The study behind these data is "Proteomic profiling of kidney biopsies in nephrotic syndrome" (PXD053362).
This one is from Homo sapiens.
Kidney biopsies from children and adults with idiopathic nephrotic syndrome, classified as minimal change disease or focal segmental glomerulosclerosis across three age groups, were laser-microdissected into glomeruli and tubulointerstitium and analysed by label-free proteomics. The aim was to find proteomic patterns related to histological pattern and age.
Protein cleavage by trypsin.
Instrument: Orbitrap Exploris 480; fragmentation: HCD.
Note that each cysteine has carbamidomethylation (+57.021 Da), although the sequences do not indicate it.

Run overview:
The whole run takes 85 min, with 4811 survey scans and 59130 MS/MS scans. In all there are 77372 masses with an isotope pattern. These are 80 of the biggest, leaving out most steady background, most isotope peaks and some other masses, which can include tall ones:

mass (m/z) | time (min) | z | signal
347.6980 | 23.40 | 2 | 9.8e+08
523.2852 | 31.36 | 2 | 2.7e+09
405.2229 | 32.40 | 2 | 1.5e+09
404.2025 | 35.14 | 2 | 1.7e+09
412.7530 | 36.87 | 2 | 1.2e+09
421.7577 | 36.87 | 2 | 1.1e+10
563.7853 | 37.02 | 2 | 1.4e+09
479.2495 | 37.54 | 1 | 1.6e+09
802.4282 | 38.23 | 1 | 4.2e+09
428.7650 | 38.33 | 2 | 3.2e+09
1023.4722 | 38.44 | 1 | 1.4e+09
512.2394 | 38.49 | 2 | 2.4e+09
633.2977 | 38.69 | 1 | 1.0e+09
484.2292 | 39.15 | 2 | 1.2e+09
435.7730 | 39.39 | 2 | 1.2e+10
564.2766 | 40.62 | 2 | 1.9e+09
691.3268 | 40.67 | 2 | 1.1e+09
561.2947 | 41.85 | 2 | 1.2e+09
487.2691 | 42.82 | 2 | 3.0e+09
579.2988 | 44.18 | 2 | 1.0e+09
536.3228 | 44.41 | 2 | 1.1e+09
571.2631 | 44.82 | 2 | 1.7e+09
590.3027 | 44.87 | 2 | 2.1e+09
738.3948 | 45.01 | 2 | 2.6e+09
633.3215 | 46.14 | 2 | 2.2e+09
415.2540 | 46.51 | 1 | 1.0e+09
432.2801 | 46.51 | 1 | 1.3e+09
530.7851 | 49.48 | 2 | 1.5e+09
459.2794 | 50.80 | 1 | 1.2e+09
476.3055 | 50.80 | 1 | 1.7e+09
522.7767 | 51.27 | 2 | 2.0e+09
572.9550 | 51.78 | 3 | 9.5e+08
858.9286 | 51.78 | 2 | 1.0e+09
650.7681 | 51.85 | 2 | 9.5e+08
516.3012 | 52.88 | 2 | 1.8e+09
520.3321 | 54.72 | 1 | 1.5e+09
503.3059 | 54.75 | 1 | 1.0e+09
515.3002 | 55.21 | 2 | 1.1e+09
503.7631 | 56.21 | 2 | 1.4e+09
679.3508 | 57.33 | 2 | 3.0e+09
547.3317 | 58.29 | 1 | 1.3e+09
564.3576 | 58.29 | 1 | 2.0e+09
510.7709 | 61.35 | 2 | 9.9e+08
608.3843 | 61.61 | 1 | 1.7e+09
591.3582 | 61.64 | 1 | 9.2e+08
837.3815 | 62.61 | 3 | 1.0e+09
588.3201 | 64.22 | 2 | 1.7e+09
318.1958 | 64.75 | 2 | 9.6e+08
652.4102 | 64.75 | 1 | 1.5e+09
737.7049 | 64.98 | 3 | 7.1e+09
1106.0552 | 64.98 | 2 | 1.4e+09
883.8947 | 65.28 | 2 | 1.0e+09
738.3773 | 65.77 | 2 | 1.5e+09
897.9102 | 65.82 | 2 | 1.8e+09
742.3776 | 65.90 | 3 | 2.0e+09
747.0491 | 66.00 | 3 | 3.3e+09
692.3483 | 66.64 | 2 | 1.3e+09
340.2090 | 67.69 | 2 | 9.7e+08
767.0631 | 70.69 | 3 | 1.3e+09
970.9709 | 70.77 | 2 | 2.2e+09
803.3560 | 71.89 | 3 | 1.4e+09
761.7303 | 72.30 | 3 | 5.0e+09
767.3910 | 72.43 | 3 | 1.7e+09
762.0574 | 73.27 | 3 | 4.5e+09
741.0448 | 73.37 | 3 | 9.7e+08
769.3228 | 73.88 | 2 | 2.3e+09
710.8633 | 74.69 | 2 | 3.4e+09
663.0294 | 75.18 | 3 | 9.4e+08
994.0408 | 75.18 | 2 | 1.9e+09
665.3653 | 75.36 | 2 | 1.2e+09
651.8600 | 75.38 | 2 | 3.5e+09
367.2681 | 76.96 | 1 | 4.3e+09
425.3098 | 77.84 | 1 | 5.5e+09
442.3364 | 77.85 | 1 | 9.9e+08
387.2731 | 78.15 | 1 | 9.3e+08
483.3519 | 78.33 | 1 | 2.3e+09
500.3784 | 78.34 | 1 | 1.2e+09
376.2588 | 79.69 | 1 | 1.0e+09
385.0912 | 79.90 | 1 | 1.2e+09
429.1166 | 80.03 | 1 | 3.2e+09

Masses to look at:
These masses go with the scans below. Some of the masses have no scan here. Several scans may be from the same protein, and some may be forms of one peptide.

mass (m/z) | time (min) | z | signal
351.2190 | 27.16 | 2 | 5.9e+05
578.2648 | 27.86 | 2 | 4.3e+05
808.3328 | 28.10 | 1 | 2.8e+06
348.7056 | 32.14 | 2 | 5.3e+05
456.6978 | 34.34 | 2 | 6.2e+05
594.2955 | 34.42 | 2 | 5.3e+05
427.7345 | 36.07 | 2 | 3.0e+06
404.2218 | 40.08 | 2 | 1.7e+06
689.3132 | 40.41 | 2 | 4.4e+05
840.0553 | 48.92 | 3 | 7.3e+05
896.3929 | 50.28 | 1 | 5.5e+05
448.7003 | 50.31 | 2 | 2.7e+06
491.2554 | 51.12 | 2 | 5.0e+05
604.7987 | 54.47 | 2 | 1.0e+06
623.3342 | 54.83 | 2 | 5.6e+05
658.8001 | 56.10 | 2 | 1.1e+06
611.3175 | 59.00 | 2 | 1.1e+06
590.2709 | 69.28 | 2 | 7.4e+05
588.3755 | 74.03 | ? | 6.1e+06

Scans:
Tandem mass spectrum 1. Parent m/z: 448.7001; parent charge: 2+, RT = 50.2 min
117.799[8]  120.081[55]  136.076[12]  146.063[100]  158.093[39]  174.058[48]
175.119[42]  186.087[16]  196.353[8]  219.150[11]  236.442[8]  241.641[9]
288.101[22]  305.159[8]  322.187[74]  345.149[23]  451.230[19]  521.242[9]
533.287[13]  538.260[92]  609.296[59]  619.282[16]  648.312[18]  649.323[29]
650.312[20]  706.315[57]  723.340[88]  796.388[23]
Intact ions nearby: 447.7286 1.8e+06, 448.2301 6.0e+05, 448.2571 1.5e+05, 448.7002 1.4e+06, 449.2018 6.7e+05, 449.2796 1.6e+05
Sequence: (ac)-MNASEFR, confident
Protein: Aromatic-L-amino-acid decarboxylase (DDC, P20711)
Explained peaks: y1 = 175.12 | y2 = 322.19 | y3 = 451.23 | y4 = 538.26 | y5 = 609.30 | y6 = 723.34 | b1 = 174.06 | b2 = 288.10 | y1-NH3 = 158.09 | y6-NH3 = 706.32 | a1 = 146.06 | int. NA = 186.09 | imm F = 120.08

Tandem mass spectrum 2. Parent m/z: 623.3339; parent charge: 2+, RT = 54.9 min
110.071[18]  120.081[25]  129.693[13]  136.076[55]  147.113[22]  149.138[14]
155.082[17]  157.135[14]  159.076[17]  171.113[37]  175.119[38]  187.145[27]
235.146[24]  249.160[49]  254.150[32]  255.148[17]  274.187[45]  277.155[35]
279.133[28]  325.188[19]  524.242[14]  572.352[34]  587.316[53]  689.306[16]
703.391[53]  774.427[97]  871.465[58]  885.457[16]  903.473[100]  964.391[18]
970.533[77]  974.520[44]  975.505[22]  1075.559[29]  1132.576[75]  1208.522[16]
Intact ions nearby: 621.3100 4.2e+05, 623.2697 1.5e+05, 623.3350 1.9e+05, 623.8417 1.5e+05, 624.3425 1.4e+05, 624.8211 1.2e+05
Sequence: IGTAEAMNLGIR, confident
Protein: 3-hydroxyisobutyrate dehydrogenase, mitochondrial (HIBADH, P31937)
Explained peaks: y1 = 175.12 | y5 = 572.35 | y6 = 703.39 | y7 = 774.43 | y8 = 903.47 | y9 = 974.52 | y10 = 1075.56 | y11 = 1132.58 | b2 = 171.11 | y8-H2O = 885.46 | b3-H2O = 254.15 | b4-H2O = 325.19 | int. GT = 159.08

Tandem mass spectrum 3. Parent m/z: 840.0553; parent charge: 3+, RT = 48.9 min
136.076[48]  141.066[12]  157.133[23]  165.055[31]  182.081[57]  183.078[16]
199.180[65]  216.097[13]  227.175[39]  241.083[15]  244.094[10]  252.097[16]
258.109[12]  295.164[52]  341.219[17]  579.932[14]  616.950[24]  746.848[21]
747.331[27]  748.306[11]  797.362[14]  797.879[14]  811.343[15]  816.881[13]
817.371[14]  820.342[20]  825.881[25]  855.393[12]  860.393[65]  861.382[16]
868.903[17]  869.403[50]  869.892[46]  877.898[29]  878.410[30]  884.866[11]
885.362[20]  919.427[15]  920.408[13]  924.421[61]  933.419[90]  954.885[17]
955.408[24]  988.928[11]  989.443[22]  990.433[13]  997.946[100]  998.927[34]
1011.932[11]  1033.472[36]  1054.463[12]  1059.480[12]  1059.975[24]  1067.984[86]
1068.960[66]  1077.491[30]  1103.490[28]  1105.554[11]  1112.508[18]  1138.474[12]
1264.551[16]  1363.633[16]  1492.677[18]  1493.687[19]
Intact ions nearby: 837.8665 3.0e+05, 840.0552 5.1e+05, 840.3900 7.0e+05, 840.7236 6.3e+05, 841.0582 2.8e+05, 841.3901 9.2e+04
Sequence: LLNEASTTHHCVETGSQEASAIY, confident
Protein: Acyl-coenzyme A synthetase ACSM2A, mitochondrial (ACSM2A, Q08AH3) (or a close relative)
Explained peaks: y1 = 182.08 | y2 = 295.16 | y18++ = 989.44 | b2 = 227.18 | b3 = 341.22 | b11 = 1264.55 | b12 = 1363.63 | b13 = 1492.68 | b13++ = 746.85 | b14++ = 797.36 | b15++ = 825.88 | b16++ = 869.40 | b17++ = 933.42 | b18++ = 997.95 | b19++ = 1033.47 | b21++ = 1112.51 | y11-NH3 = 1138.47 | b15-H2O++ = 816.88 | b15-NH3++ = 817.37 | b16-H2O++ = 860.39 | b17-H2O++ = 924.42 | b18-H2O++ = 988.93 | b20-H2O++ = 1067.98 | b21-H2O++ = 1103.49 | a2 = 199.18 | int. SQ = 216.10 | int. NE = 244.09 | int. QE = 258.11 | imm Y = 136.08 | b13 isotope = 1493.69

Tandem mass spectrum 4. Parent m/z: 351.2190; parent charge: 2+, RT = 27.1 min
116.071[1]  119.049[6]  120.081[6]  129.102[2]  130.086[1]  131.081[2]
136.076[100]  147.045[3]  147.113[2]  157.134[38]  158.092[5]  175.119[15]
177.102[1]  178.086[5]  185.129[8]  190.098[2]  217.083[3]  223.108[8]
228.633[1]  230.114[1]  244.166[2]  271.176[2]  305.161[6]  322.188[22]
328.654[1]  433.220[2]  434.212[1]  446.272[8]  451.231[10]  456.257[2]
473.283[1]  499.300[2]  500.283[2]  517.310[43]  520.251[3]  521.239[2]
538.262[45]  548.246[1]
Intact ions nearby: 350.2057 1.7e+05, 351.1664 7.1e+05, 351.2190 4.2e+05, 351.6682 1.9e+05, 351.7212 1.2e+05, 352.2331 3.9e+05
Sequence: AIAGTIR, fairly confident
Protein: Cytoplasmic aconitate hydratase (ACO1, P21399)
Explained peaks: y1 = 175.12 | y4 = 446.27 | y5 = 517.31 | b2 = 185.13 | y1-NH3 = 158.09 | y2-NH3 = 271.18 | y5-H2O = 499.30 | y5-NH3 = 500.28 | a2 = 157.13 | int. AGT = 230.11

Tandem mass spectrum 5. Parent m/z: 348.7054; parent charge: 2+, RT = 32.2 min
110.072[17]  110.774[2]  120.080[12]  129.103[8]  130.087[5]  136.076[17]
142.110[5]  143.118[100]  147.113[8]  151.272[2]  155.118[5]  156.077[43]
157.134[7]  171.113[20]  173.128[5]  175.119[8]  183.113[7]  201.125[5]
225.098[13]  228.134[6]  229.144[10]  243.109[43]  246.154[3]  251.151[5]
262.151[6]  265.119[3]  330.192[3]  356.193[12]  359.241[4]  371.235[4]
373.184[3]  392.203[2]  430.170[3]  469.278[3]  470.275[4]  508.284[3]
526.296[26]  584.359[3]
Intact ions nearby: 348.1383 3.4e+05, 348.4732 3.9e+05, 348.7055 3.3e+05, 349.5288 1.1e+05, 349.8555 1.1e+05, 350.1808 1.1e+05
Sequence: AVGLISH, confident
Protein: Methylglutaconyl-CoA hydratase, mitochondrial (AUH, Q13825)
Explained peaks: y1 = 156.08 | y2 = 243.11 | y3 = 356.19 | y4 = 469.28 | y5 = 526.30 | b2 = 171.11 | b3 = 228.13 | y2-H2O = 225.10 | y5-H2O = 508.28 | a2 = 143.12 | int. IS-CO = 173.13 | int. IS-H2O = 183.11 | int. IS = 201.13 | imm H = 110.07

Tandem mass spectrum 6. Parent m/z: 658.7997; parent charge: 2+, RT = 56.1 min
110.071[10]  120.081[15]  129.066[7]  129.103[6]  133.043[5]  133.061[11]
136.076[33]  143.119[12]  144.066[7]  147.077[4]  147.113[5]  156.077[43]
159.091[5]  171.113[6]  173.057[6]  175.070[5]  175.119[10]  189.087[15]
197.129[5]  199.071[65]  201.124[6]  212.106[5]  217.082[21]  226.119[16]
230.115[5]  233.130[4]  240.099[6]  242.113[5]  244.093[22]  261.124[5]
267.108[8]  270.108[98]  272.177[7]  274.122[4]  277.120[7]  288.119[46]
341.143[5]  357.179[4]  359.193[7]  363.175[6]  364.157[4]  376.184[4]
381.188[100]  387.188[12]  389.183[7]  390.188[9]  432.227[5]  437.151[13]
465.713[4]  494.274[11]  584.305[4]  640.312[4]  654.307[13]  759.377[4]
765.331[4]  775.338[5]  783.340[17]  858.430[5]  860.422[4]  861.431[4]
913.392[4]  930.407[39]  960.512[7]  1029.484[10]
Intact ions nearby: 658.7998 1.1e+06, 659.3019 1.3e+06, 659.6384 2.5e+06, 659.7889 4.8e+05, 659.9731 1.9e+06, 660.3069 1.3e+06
Sequence: DTAVFECLPQH, confident
Protein: Beta-2-glycoprotein 1 (APOH, P02749)
Explained peaks: y1 = 156.08 | y3 = 381.19 | y4 = 494.27 | y5 = 654.31 | y6 = 783.34 | y7 = 930.41 | y7++ = 465.71 | y8 = 1029.48 | b2 = 217.08 | b3 = 288.12 | b4 = 387.19 | y2-NH3 = 267.11 | y3-NH3 = 364.16 | y6-H2O = 765.33 | y7-NH3 = 913.39 | b2-H2O = 199.07 | b3-H2O = 270.11 | a2 = 189.09 | a4 = 359.19 | int. AV-CO = 143.12 | int. AV = 171.11 | int. PQ = 226.12 | int. CL = 274.12 | int. FE = 277.12 | int. VFE = 376.18 | int. FEC = 437.15 | imm H = 110.07 | imm F = 120.08 | imm C(cam) = 133.04

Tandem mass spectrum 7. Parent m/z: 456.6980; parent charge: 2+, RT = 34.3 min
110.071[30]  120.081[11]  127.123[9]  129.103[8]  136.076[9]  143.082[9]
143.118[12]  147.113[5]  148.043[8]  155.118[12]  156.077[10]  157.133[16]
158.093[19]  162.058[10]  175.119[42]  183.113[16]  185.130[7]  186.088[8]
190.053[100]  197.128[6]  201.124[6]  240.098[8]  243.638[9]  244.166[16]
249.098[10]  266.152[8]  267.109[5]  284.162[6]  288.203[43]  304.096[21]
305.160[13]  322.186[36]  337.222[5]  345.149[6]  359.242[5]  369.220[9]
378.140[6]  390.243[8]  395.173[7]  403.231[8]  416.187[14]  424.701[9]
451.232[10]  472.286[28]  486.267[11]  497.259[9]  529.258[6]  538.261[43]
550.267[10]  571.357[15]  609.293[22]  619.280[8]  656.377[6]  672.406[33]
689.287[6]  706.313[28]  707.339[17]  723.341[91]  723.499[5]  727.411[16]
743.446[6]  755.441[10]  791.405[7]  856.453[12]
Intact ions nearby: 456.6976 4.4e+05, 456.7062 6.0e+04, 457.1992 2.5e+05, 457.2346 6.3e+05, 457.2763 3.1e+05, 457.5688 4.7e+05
Compared with scan 1, this peptide measures about 16.00 Da heavier. The peaks in common include that scan's y1, y2, y3, y4, y5 and y6. Moved by the same mass: scan 1's b1 to 190.05, b2 to 304.10.
Sequence: (ac)-M(ox)NASEFR, confident
Protein: Aromatic-L-amino-acid decarboxylase (DDC, P20711)
Explained peaks: y1 = 175.12 | y2 = 322.19 | y3 = 451.23 | y4 = 538.26 | y5 = 609.29 | y6 = 723.34 | b1 = 190.05 | b2 = 304.10 | y1-NH3 = 158.09 | y2-NH3 = 305.16 | y6-NH3 = 706.31 | b2-CH4SO = 240.10 | a1 = 162.06 | precursor-CH4SO++ = 424.70 | int. NA = 186.09 | imm F = 120.08

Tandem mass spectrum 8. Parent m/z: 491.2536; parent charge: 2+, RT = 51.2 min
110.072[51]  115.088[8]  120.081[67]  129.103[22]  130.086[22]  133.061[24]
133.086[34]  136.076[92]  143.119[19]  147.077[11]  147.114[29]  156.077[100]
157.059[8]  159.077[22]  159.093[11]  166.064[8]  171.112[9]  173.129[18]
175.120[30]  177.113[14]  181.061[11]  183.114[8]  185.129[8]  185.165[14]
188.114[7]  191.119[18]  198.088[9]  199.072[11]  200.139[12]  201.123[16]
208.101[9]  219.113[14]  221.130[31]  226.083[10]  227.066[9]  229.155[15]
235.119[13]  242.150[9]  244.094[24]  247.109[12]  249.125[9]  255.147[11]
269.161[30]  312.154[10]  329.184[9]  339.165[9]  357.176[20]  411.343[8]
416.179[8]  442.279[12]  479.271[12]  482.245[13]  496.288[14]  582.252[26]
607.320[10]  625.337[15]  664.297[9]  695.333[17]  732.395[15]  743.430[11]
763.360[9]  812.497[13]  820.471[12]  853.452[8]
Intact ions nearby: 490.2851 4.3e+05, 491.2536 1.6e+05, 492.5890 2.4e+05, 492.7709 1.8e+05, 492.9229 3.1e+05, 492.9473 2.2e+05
Sequence: QDIENILH, confident
Protein: Cytoplasmic aconitate hydratase (ACO1, P21399)
Explained peaks: y1 = 156.08 | y2 = 269.16 | y4 = 496.29 | y5 = 625.34 | y7 = 853.45 | b2 = 244.09 | b3 = 357.18 | y4-NH3 = 479.27 | y5-H2O = 607.32 | b2-H2O = 226.08 | b2-NH3 = 227.07 | b3-H2O = 339.17 | b5-H2O = 582.25 | b6-H2O = 695.33 | a3 = 329.18 | precursor-H2O++ = 482.25 | imm H = 110.07

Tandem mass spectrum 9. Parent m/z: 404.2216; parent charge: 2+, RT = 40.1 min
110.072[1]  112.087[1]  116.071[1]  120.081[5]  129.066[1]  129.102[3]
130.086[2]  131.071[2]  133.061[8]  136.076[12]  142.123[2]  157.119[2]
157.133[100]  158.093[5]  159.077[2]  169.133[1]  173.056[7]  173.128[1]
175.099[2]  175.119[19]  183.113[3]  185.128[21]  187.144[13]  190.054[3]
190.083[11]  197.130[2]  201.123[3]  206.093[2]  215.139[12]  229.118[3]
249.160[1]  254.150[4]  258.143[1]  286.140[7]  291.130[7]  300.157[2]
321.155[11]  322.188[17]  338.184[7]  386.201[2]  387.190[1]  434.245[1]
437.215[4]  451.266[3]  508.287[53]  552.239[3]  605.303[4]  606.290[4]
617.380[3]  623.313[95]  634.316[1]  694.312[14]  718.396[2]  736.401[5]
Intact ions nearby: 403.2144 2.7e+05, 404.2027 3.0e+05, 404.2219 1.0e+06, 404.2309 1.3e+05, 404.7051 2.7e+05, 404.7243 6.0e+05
Sequence: ALDGLYR, confident
Protein: Mitochondrial dicarboxylate carrier (SLC25A10, Q9UBX3)
Explained peaks: y1 = 175.12 | y2 = 338.18 | y3 = 451.27 | y4 = 508.29 | y5 = 623.31 | y6 = 736.40 | b2 = 185.13 | b3 = 300.16 | y1-NH3 = 158.09 | y2-NH3 = 321.16 | y5-H2O = 605.30 | y5-NH3 = 606.29 | a2 = 157.13 | int. DG = 173.06 | int. LD-CO = 201.12 | int. LD = 229.12 | int. LDG = 286.14 | imm R-NH3 = 112.09 | imm Y = 136.08

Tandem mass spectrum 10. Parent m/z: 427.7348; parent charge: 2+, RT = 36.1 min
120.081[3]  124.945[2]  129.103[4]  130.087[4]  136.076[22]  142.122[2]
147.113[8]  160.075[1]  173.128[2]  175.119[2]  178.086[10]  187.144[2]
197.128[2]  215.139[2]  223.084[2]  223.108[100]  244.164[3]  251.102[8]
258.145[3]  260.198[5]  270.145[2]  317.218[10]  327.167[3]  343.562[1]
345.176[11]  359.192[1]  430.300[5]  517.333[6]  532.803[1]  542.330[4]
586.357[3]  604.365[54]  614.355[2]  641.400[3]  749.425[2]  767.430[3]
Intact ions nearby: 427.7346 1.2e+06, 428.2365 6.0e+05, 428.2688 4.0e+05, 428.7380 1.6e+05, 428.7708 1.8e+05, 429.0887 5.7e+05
Sequence: SYSSLGLK, confident
Protein: Acyl-coenzyme A synthetase ACSM2A, mitochondrial (ACSM2A, Q08AH3) (or a close relative)
Explained peaks: y1 = 147.11 | y2 = 260.20 | y3 = 317.22 | y4 = 430.30 | y5 = 517.33 | y6 = 604.37 | y7 = 767.43 | b2 = 251.10 | y1-H2O = 129.10 | y1-NH3 = 130.09 | y6-H2O = 586.36 | y7-H2O = 749.43 | a2 = 223.11 | int. SLG = 258.15 | int. SSLG = 345.18 | imm Y = 136.08

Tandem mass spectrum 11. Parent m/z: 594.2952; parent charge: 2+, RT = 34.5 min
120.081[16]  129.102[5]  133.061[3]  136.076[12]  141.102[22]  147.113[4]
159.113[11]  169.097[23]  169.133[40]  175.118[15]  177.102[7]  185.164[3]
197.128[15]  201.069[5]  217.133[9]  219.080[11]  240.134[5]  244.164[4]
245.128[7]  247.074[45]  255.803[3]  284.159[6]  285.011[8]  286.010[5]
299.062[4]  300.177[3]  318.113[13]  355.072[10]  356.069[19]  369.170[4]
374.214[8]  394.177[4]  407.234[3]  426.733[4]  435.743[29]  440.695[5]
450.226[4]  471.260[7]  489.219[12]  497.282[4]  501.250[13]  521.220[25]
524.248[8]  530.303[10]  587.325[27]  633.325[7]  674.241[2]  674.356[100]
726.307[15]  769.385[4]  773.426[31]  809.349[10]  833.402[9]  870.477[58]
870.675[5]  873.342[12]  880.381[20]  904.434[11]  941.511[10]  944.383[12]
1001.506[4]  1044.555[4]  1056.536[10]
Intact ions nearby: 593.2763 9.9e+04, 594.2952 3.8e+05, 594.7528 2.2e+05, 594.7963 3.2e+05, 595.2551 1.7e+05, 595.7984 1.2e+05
Sequence: MDAPVSGGVGAAR, confident
Protein: 3-hydroxyisobutyrate dehydrogenase, mitochondrial (HIBADH, P31937)
Explained peaks: y1 = 175.12 | y4 = 374.21 | y6 = 530.30 | y7 = 587.33 | y8 = 674.36 | y9 = 773.43 | y10 = 870.48 | y10++ = 435.74 | y11 = 941.51 | y11++ = 471.26 | y12 = 1056.54 | b2 = 247.07 | b3 = 318.11 | y10-H2O++ = 426.73 | a2 = 219.08 | int. AP-CO = 141.10 | int. AP = 169.10 | int. PV-CO = 169.13 | int. PV = 197.13 | int. PVS = 284.16

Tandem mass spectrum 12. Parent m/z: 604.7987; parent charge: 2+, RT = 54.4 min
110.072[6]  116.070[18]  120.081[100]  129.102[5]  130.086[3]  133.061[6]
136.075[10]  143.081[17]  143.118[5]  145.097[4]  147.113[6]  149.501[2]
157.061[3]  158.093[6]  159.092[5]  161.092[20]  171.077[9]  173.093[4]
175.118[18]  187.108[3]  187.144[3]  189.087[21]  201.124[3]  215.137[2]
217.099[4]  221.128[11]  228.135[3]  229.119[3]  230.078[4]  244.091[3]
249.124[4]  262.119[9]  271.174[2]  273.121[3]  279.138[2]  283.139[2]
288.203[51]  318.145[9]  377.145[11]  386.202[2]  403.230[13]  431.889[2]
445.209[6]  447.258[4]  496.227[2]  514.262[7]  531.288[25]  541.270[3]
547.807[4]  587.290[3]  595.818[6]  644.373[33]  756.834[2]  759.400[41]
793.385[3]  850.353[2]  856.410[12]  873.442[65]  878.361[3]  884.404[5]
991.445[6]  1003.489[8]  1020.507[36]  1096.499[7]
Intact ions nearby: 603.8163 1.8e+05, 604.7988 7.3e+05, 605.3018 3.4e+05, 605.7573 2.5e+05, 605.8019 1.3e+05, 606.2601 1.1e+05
Sequence: STFNDLQDLR, confident
Protein: Ras-related protein Rap-1A (RAP1A, P62834) (or a close relative)
Explained peaks: y1 = 175.12 | y2 = 288.20 | y3 = 403.23 | y4 = 531.29 | y5 = 644.37 | y6 = 759.40 | y7 = 873.44 | y8 = 1020.51 | b2 = 189.09 | y1-NH3 = 158.09 | y2-NH3 = 271.17 | y3-NH3 = 386.20 | y4-NH3 = 514.26 | y7-NH3 = 856.41 | y8-NH3 = 1003.49 | b2-H2O = 171.08 | b3-H2O = 318.15 | a2 = 161.09 | int. DL-CO = 201.12 | int. TF-CO = 221.13 | int. DL = 229.12 | int. ND = 230.08 | int. QD = 244.09 | int. TF = 249.12 | int. FN = 262.12 | int. FND = 377.15 | imm F = 120.08

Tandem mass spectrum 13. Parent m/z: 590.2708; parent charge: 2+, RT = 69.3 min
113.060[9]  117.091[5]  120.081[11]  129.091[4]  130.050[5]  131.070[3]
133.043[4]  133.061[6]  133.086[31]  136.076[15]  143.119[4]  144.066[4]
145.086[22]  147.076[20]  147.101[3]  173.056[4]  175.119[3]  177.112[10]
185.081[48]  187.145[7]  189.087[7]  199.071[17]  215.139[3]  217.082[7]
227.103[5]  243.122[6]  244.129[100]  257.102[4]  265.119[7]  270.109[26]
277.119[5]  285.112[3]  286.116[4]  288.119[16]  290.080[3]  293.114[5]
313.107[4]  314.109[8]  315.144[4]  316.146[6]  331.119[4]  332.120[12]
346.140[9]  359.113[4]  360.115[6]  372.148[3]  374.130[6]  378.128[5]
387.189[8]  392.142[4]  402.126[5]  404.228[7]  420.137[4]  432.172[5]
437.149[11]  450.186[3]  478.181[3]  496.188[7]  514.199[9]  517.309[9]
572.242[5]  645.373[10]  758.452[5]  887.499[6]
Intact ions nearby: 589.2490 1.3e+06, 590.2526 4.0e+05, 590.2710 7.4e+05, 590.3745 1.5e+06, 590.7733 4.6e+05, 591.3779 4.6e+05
Against scan 6, the neutral mass is about 137.06 Da lighter. The peaks in common include that scan's b2, b3 and b4. Moved by the same mass: scan 6's y3 to 244.13 (y2 here).
Sequence: DTAVFECLPQ, confident
Protein: Beta-2-glycoprotein 1 (APOH, P02749)
Explained peaks: y1 = 147.08 | y2 = 244.13 | b2 = 217.08 | b3 = 288.12 | b4 = 387.19 | y1-NH3 = 130.05 | y2-NH3 = 227.10 | b2-H2O = 199.07 | b3-H2O = 270.11 | a2 = 189.09 | int. FEC = 437.15 | imm F = 120.08 | imm C(cam) = 133.04

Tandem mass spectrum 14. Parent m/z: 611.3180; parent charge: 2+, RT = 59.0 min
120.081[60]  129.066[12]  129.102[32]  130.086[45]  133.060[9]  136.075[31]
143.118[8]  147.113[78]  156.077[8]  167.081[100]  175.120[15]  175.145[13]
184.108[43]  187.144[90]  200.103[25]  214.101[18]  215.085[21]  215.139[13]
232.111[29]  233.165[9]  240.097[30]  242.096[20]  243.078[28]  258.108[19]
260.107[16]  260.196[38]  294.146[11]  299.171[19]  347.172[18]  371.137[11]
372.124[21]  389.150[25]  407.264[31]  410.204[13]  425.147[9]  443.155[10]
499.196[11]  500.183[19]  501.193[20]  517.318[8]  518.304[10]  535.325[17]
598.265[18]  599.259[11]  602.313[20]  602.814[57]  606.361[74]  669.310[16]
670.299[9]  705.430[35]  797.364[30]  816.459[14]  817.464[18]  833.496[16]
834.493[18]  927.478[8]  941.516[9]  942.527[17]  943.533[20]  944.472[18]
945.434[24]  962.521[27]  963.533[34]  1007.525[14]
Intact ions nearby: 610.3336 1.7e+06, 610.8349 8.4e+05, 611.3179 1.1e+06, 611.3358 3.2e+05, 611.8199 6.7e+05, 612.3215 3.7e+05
Sequence: QMEQVAQFLK, confident
Protein: Transgelin (TAGLN, Q01995)
Explained peaks: y1 = 147.11 | y2 = 260.20 | y3 = 407.26 | y4 = 535.33 | y5 = 606.36 | y6 = 705.43 | y7 = 833.50 | y8 = 962.52 | b2 = 260.11 | b3 = 389.15 | y1-H2O = 129.10 | y1-NH3 = 130.09 | y4-NH3 = 518.30 | y7-NH3 = 816.46 | b2-H2O = 242.10 | b2-NH3 = 243.08 | b3-H2O = 371.14 | b3-NH3 = 372.12 | b4-H2O = 499.20 | b4-NH3 = 500.18 | b5-H2O = 598.27 | b6-H2O = 669.31 | b7-H2O = 797.36 | a2 = 232.11 | precursor-H2O++ = 602.31 | int. AQ = 200.10 | int. EQ-H2O = 240.10 | int. EQ = 258.11 | int. QVA = 299.17 | int. AQF = 347.17 | imm F = 120.08

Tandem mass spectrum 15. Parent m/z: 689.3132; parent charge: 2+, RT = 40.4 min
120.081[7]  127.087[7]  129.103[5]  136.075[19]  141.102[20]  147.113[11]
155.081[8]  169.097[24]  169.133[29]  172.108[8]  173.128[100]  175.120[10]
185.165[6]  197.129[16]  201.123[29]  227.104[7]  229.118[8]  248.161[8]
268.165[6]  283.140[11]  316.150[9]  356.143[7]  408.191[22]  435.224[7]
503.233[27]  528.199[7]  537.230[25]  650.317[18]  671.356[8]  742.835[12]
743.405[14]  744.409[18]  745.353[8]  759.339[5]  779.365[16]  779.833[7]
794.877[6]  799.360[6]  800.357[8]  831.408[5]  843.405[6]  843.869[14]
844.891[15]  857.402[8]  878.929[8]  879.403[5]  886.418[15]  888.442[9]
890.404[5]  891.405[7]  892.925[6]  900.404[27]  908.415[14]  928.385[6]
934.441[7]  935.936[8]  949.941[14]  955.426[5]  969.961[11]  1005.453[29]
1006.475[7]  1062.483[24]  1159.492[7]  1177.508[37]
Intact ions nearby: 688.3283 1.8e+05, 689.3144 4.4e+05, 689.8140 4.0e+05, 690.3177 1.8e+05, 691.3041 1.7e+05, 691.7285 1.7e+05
Sequence: SLDGPEEIECTK, confident
Protein: Beta-2-glycoprotein 1 (APOH, P02749)
Explained peaks: y1 = 147.11 | y2 = 248.16 | y3 = 408.19 | y4 = 537.23 | y5 = 650.32 | y6 = 779.37 | y7 = 908.42 | y8 = 1005.45 | y8++ = 503.23 | y9 = 1062.48 | y10 = 1177.51 | b2 = 201.12 | b3 = 316.15 | y1-H2O = 129.10 | y7-H2O = 890.40 | y10-H2O = 1159.49 | a2 = 173.13 | int. GP-CO = 127.09 | int. GP = 155.08 | int. PE = 227.10 | int. LD = 229.12 | int. PEE = 356.14

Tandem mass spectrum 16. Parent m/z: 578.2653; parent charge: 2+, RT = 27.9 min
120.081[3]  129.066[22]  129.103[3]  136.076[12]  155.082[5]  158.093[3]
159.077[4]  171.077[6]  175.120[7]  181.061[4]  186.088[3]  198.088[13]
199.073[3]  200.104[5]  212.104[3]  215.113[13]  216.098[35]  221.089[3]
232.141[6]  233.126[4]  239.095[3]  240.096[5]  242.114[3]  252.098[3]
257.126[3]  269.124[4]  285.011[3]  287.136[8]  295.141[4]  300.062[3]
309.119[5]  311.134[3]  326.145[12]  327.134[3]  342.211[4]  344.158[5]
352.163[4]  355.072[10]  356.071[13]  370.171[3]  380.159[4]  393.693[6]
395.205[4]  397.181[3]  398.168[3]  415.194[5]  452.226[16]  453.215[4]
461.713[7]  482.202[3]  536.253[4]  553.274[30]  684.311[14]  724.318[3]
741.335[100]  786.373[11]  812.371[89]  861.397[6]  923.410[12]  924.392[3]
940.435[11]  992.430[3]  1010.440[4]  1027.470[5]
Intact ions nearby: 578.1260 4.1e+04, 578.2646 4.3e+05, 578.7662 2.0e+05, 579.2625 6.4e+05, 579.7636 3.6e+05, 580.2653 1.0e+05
Sequence: GASQAGMTGYGR, confident
Protein: Transgelin (TAGLN, Q01995)
Explained peaks: y1 = 175.12 | y2 = 232.14 | y3 = 395.21 | y4 = 452.23 | y5 = 553.27 | y6 = 684.31 | y7 = 741.34 | y8 = 812.37 | y9 = 940.44 | y10 = 1027.47 | b2 = 129.07 | b3 = 216.10 | b4 = 344.16 | b5 = 415.19 | b10 = 924.39 | y1-NH3 = 158.09 | y2-NH3 = 215.11 | y5-NH3 = 536.25 | y7-NH3 = 724.32 | y9-NH3 = 923.41 | y9-H2O++ = 461.71 | y10-NH3 = 1010.44 | b3-H2O = 198.09 | b4-H2O = 326.15 | b4-NH3 = 327.13 | b5-H2O = 397.18 | b5-NH3 = 398.17 | int. AS = 159.08 | int. QA = 200.10 | int. QAG = 257.13 | int. ASQ-H2O = 269.12 | int. ASQ = 287.14 | imm Y = 136.08

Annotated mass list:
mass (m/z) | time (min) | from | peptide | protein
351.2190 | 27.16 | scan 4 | AIAGTIR | ACO1
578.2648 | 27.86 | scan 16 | GASQAGMTGYGR | TAGLN
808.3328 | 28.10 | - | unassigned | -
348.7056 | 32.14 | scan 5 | AVGLISH | AUH
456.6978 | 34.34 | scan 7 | (ac)-M(ox)NASEFR | DDC
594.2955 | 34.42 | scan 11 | MDAPVSGGVGAAR | HIBADH
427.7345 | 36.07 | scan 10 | SYSSLGLK | ACSM2A (or a close relative)
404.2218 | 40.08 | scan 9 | ALDGLYR | SLC25A10
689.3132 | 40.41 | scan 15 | SLDGPEEIECTK | APOH
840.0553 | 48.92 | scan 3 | LLNEASTTHHCVETGSQEASAIY | ACSM2A (or a close relative)
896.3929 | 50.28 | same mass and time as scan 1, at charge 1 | (ac)-MNASEFR | DDC
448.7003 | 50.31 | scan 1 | (ac)-MNASEFR | DDC
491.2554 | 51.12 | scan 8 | QDIENILH | ACO1
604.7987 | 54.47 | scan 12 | STFNDLQDLR | RAP1A (or a close relative)
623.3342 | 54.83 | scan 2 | IGTAEAMNLGIR | HIBADH
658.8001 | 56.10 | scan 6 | DTAVFECLPQH | APOH
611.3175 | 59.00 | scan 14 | QMEQVAQFLK | TAGLN
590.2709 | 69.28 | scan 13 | DTAVFECLPQ | APOH
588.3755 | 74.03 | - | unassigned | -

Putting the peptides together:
- Scans 2 and 11: 2 peptides of 3-hydroxyisobutyrate dehydrogenase, mitochondrial (HIBADH, P31937). These scans cover residues 155-167 and 221-232 of its 336 residues.
- Scans 3 and 10: 2 peptides of Acyl-coenzyme A synthetase ACSM2A, mitochondrial (ACSM2A, Q08AH3). These scans cover residues 197-219 and 234-241 of its 577 residues. Each could also come from a close relative.
- Scans 4 and 8: 2 peptides of Cytoplasmic aconitate hydratase (ACO1, P21399). These scans cover residues 58-65 and 561-567 of its 889 residues.
- Scans 6, 13 and 15: 3 peptides of Beta-2-glycoprotein 1 (APOH, P02749). These scans cover residues 168-178 and 239-250 of its 345 residues.
- Scans 14 and 16: 2 peptides of Transgelin (TAGLN, Q01995). These scans cover residues 90-99 and 184-195 of its 201 residues.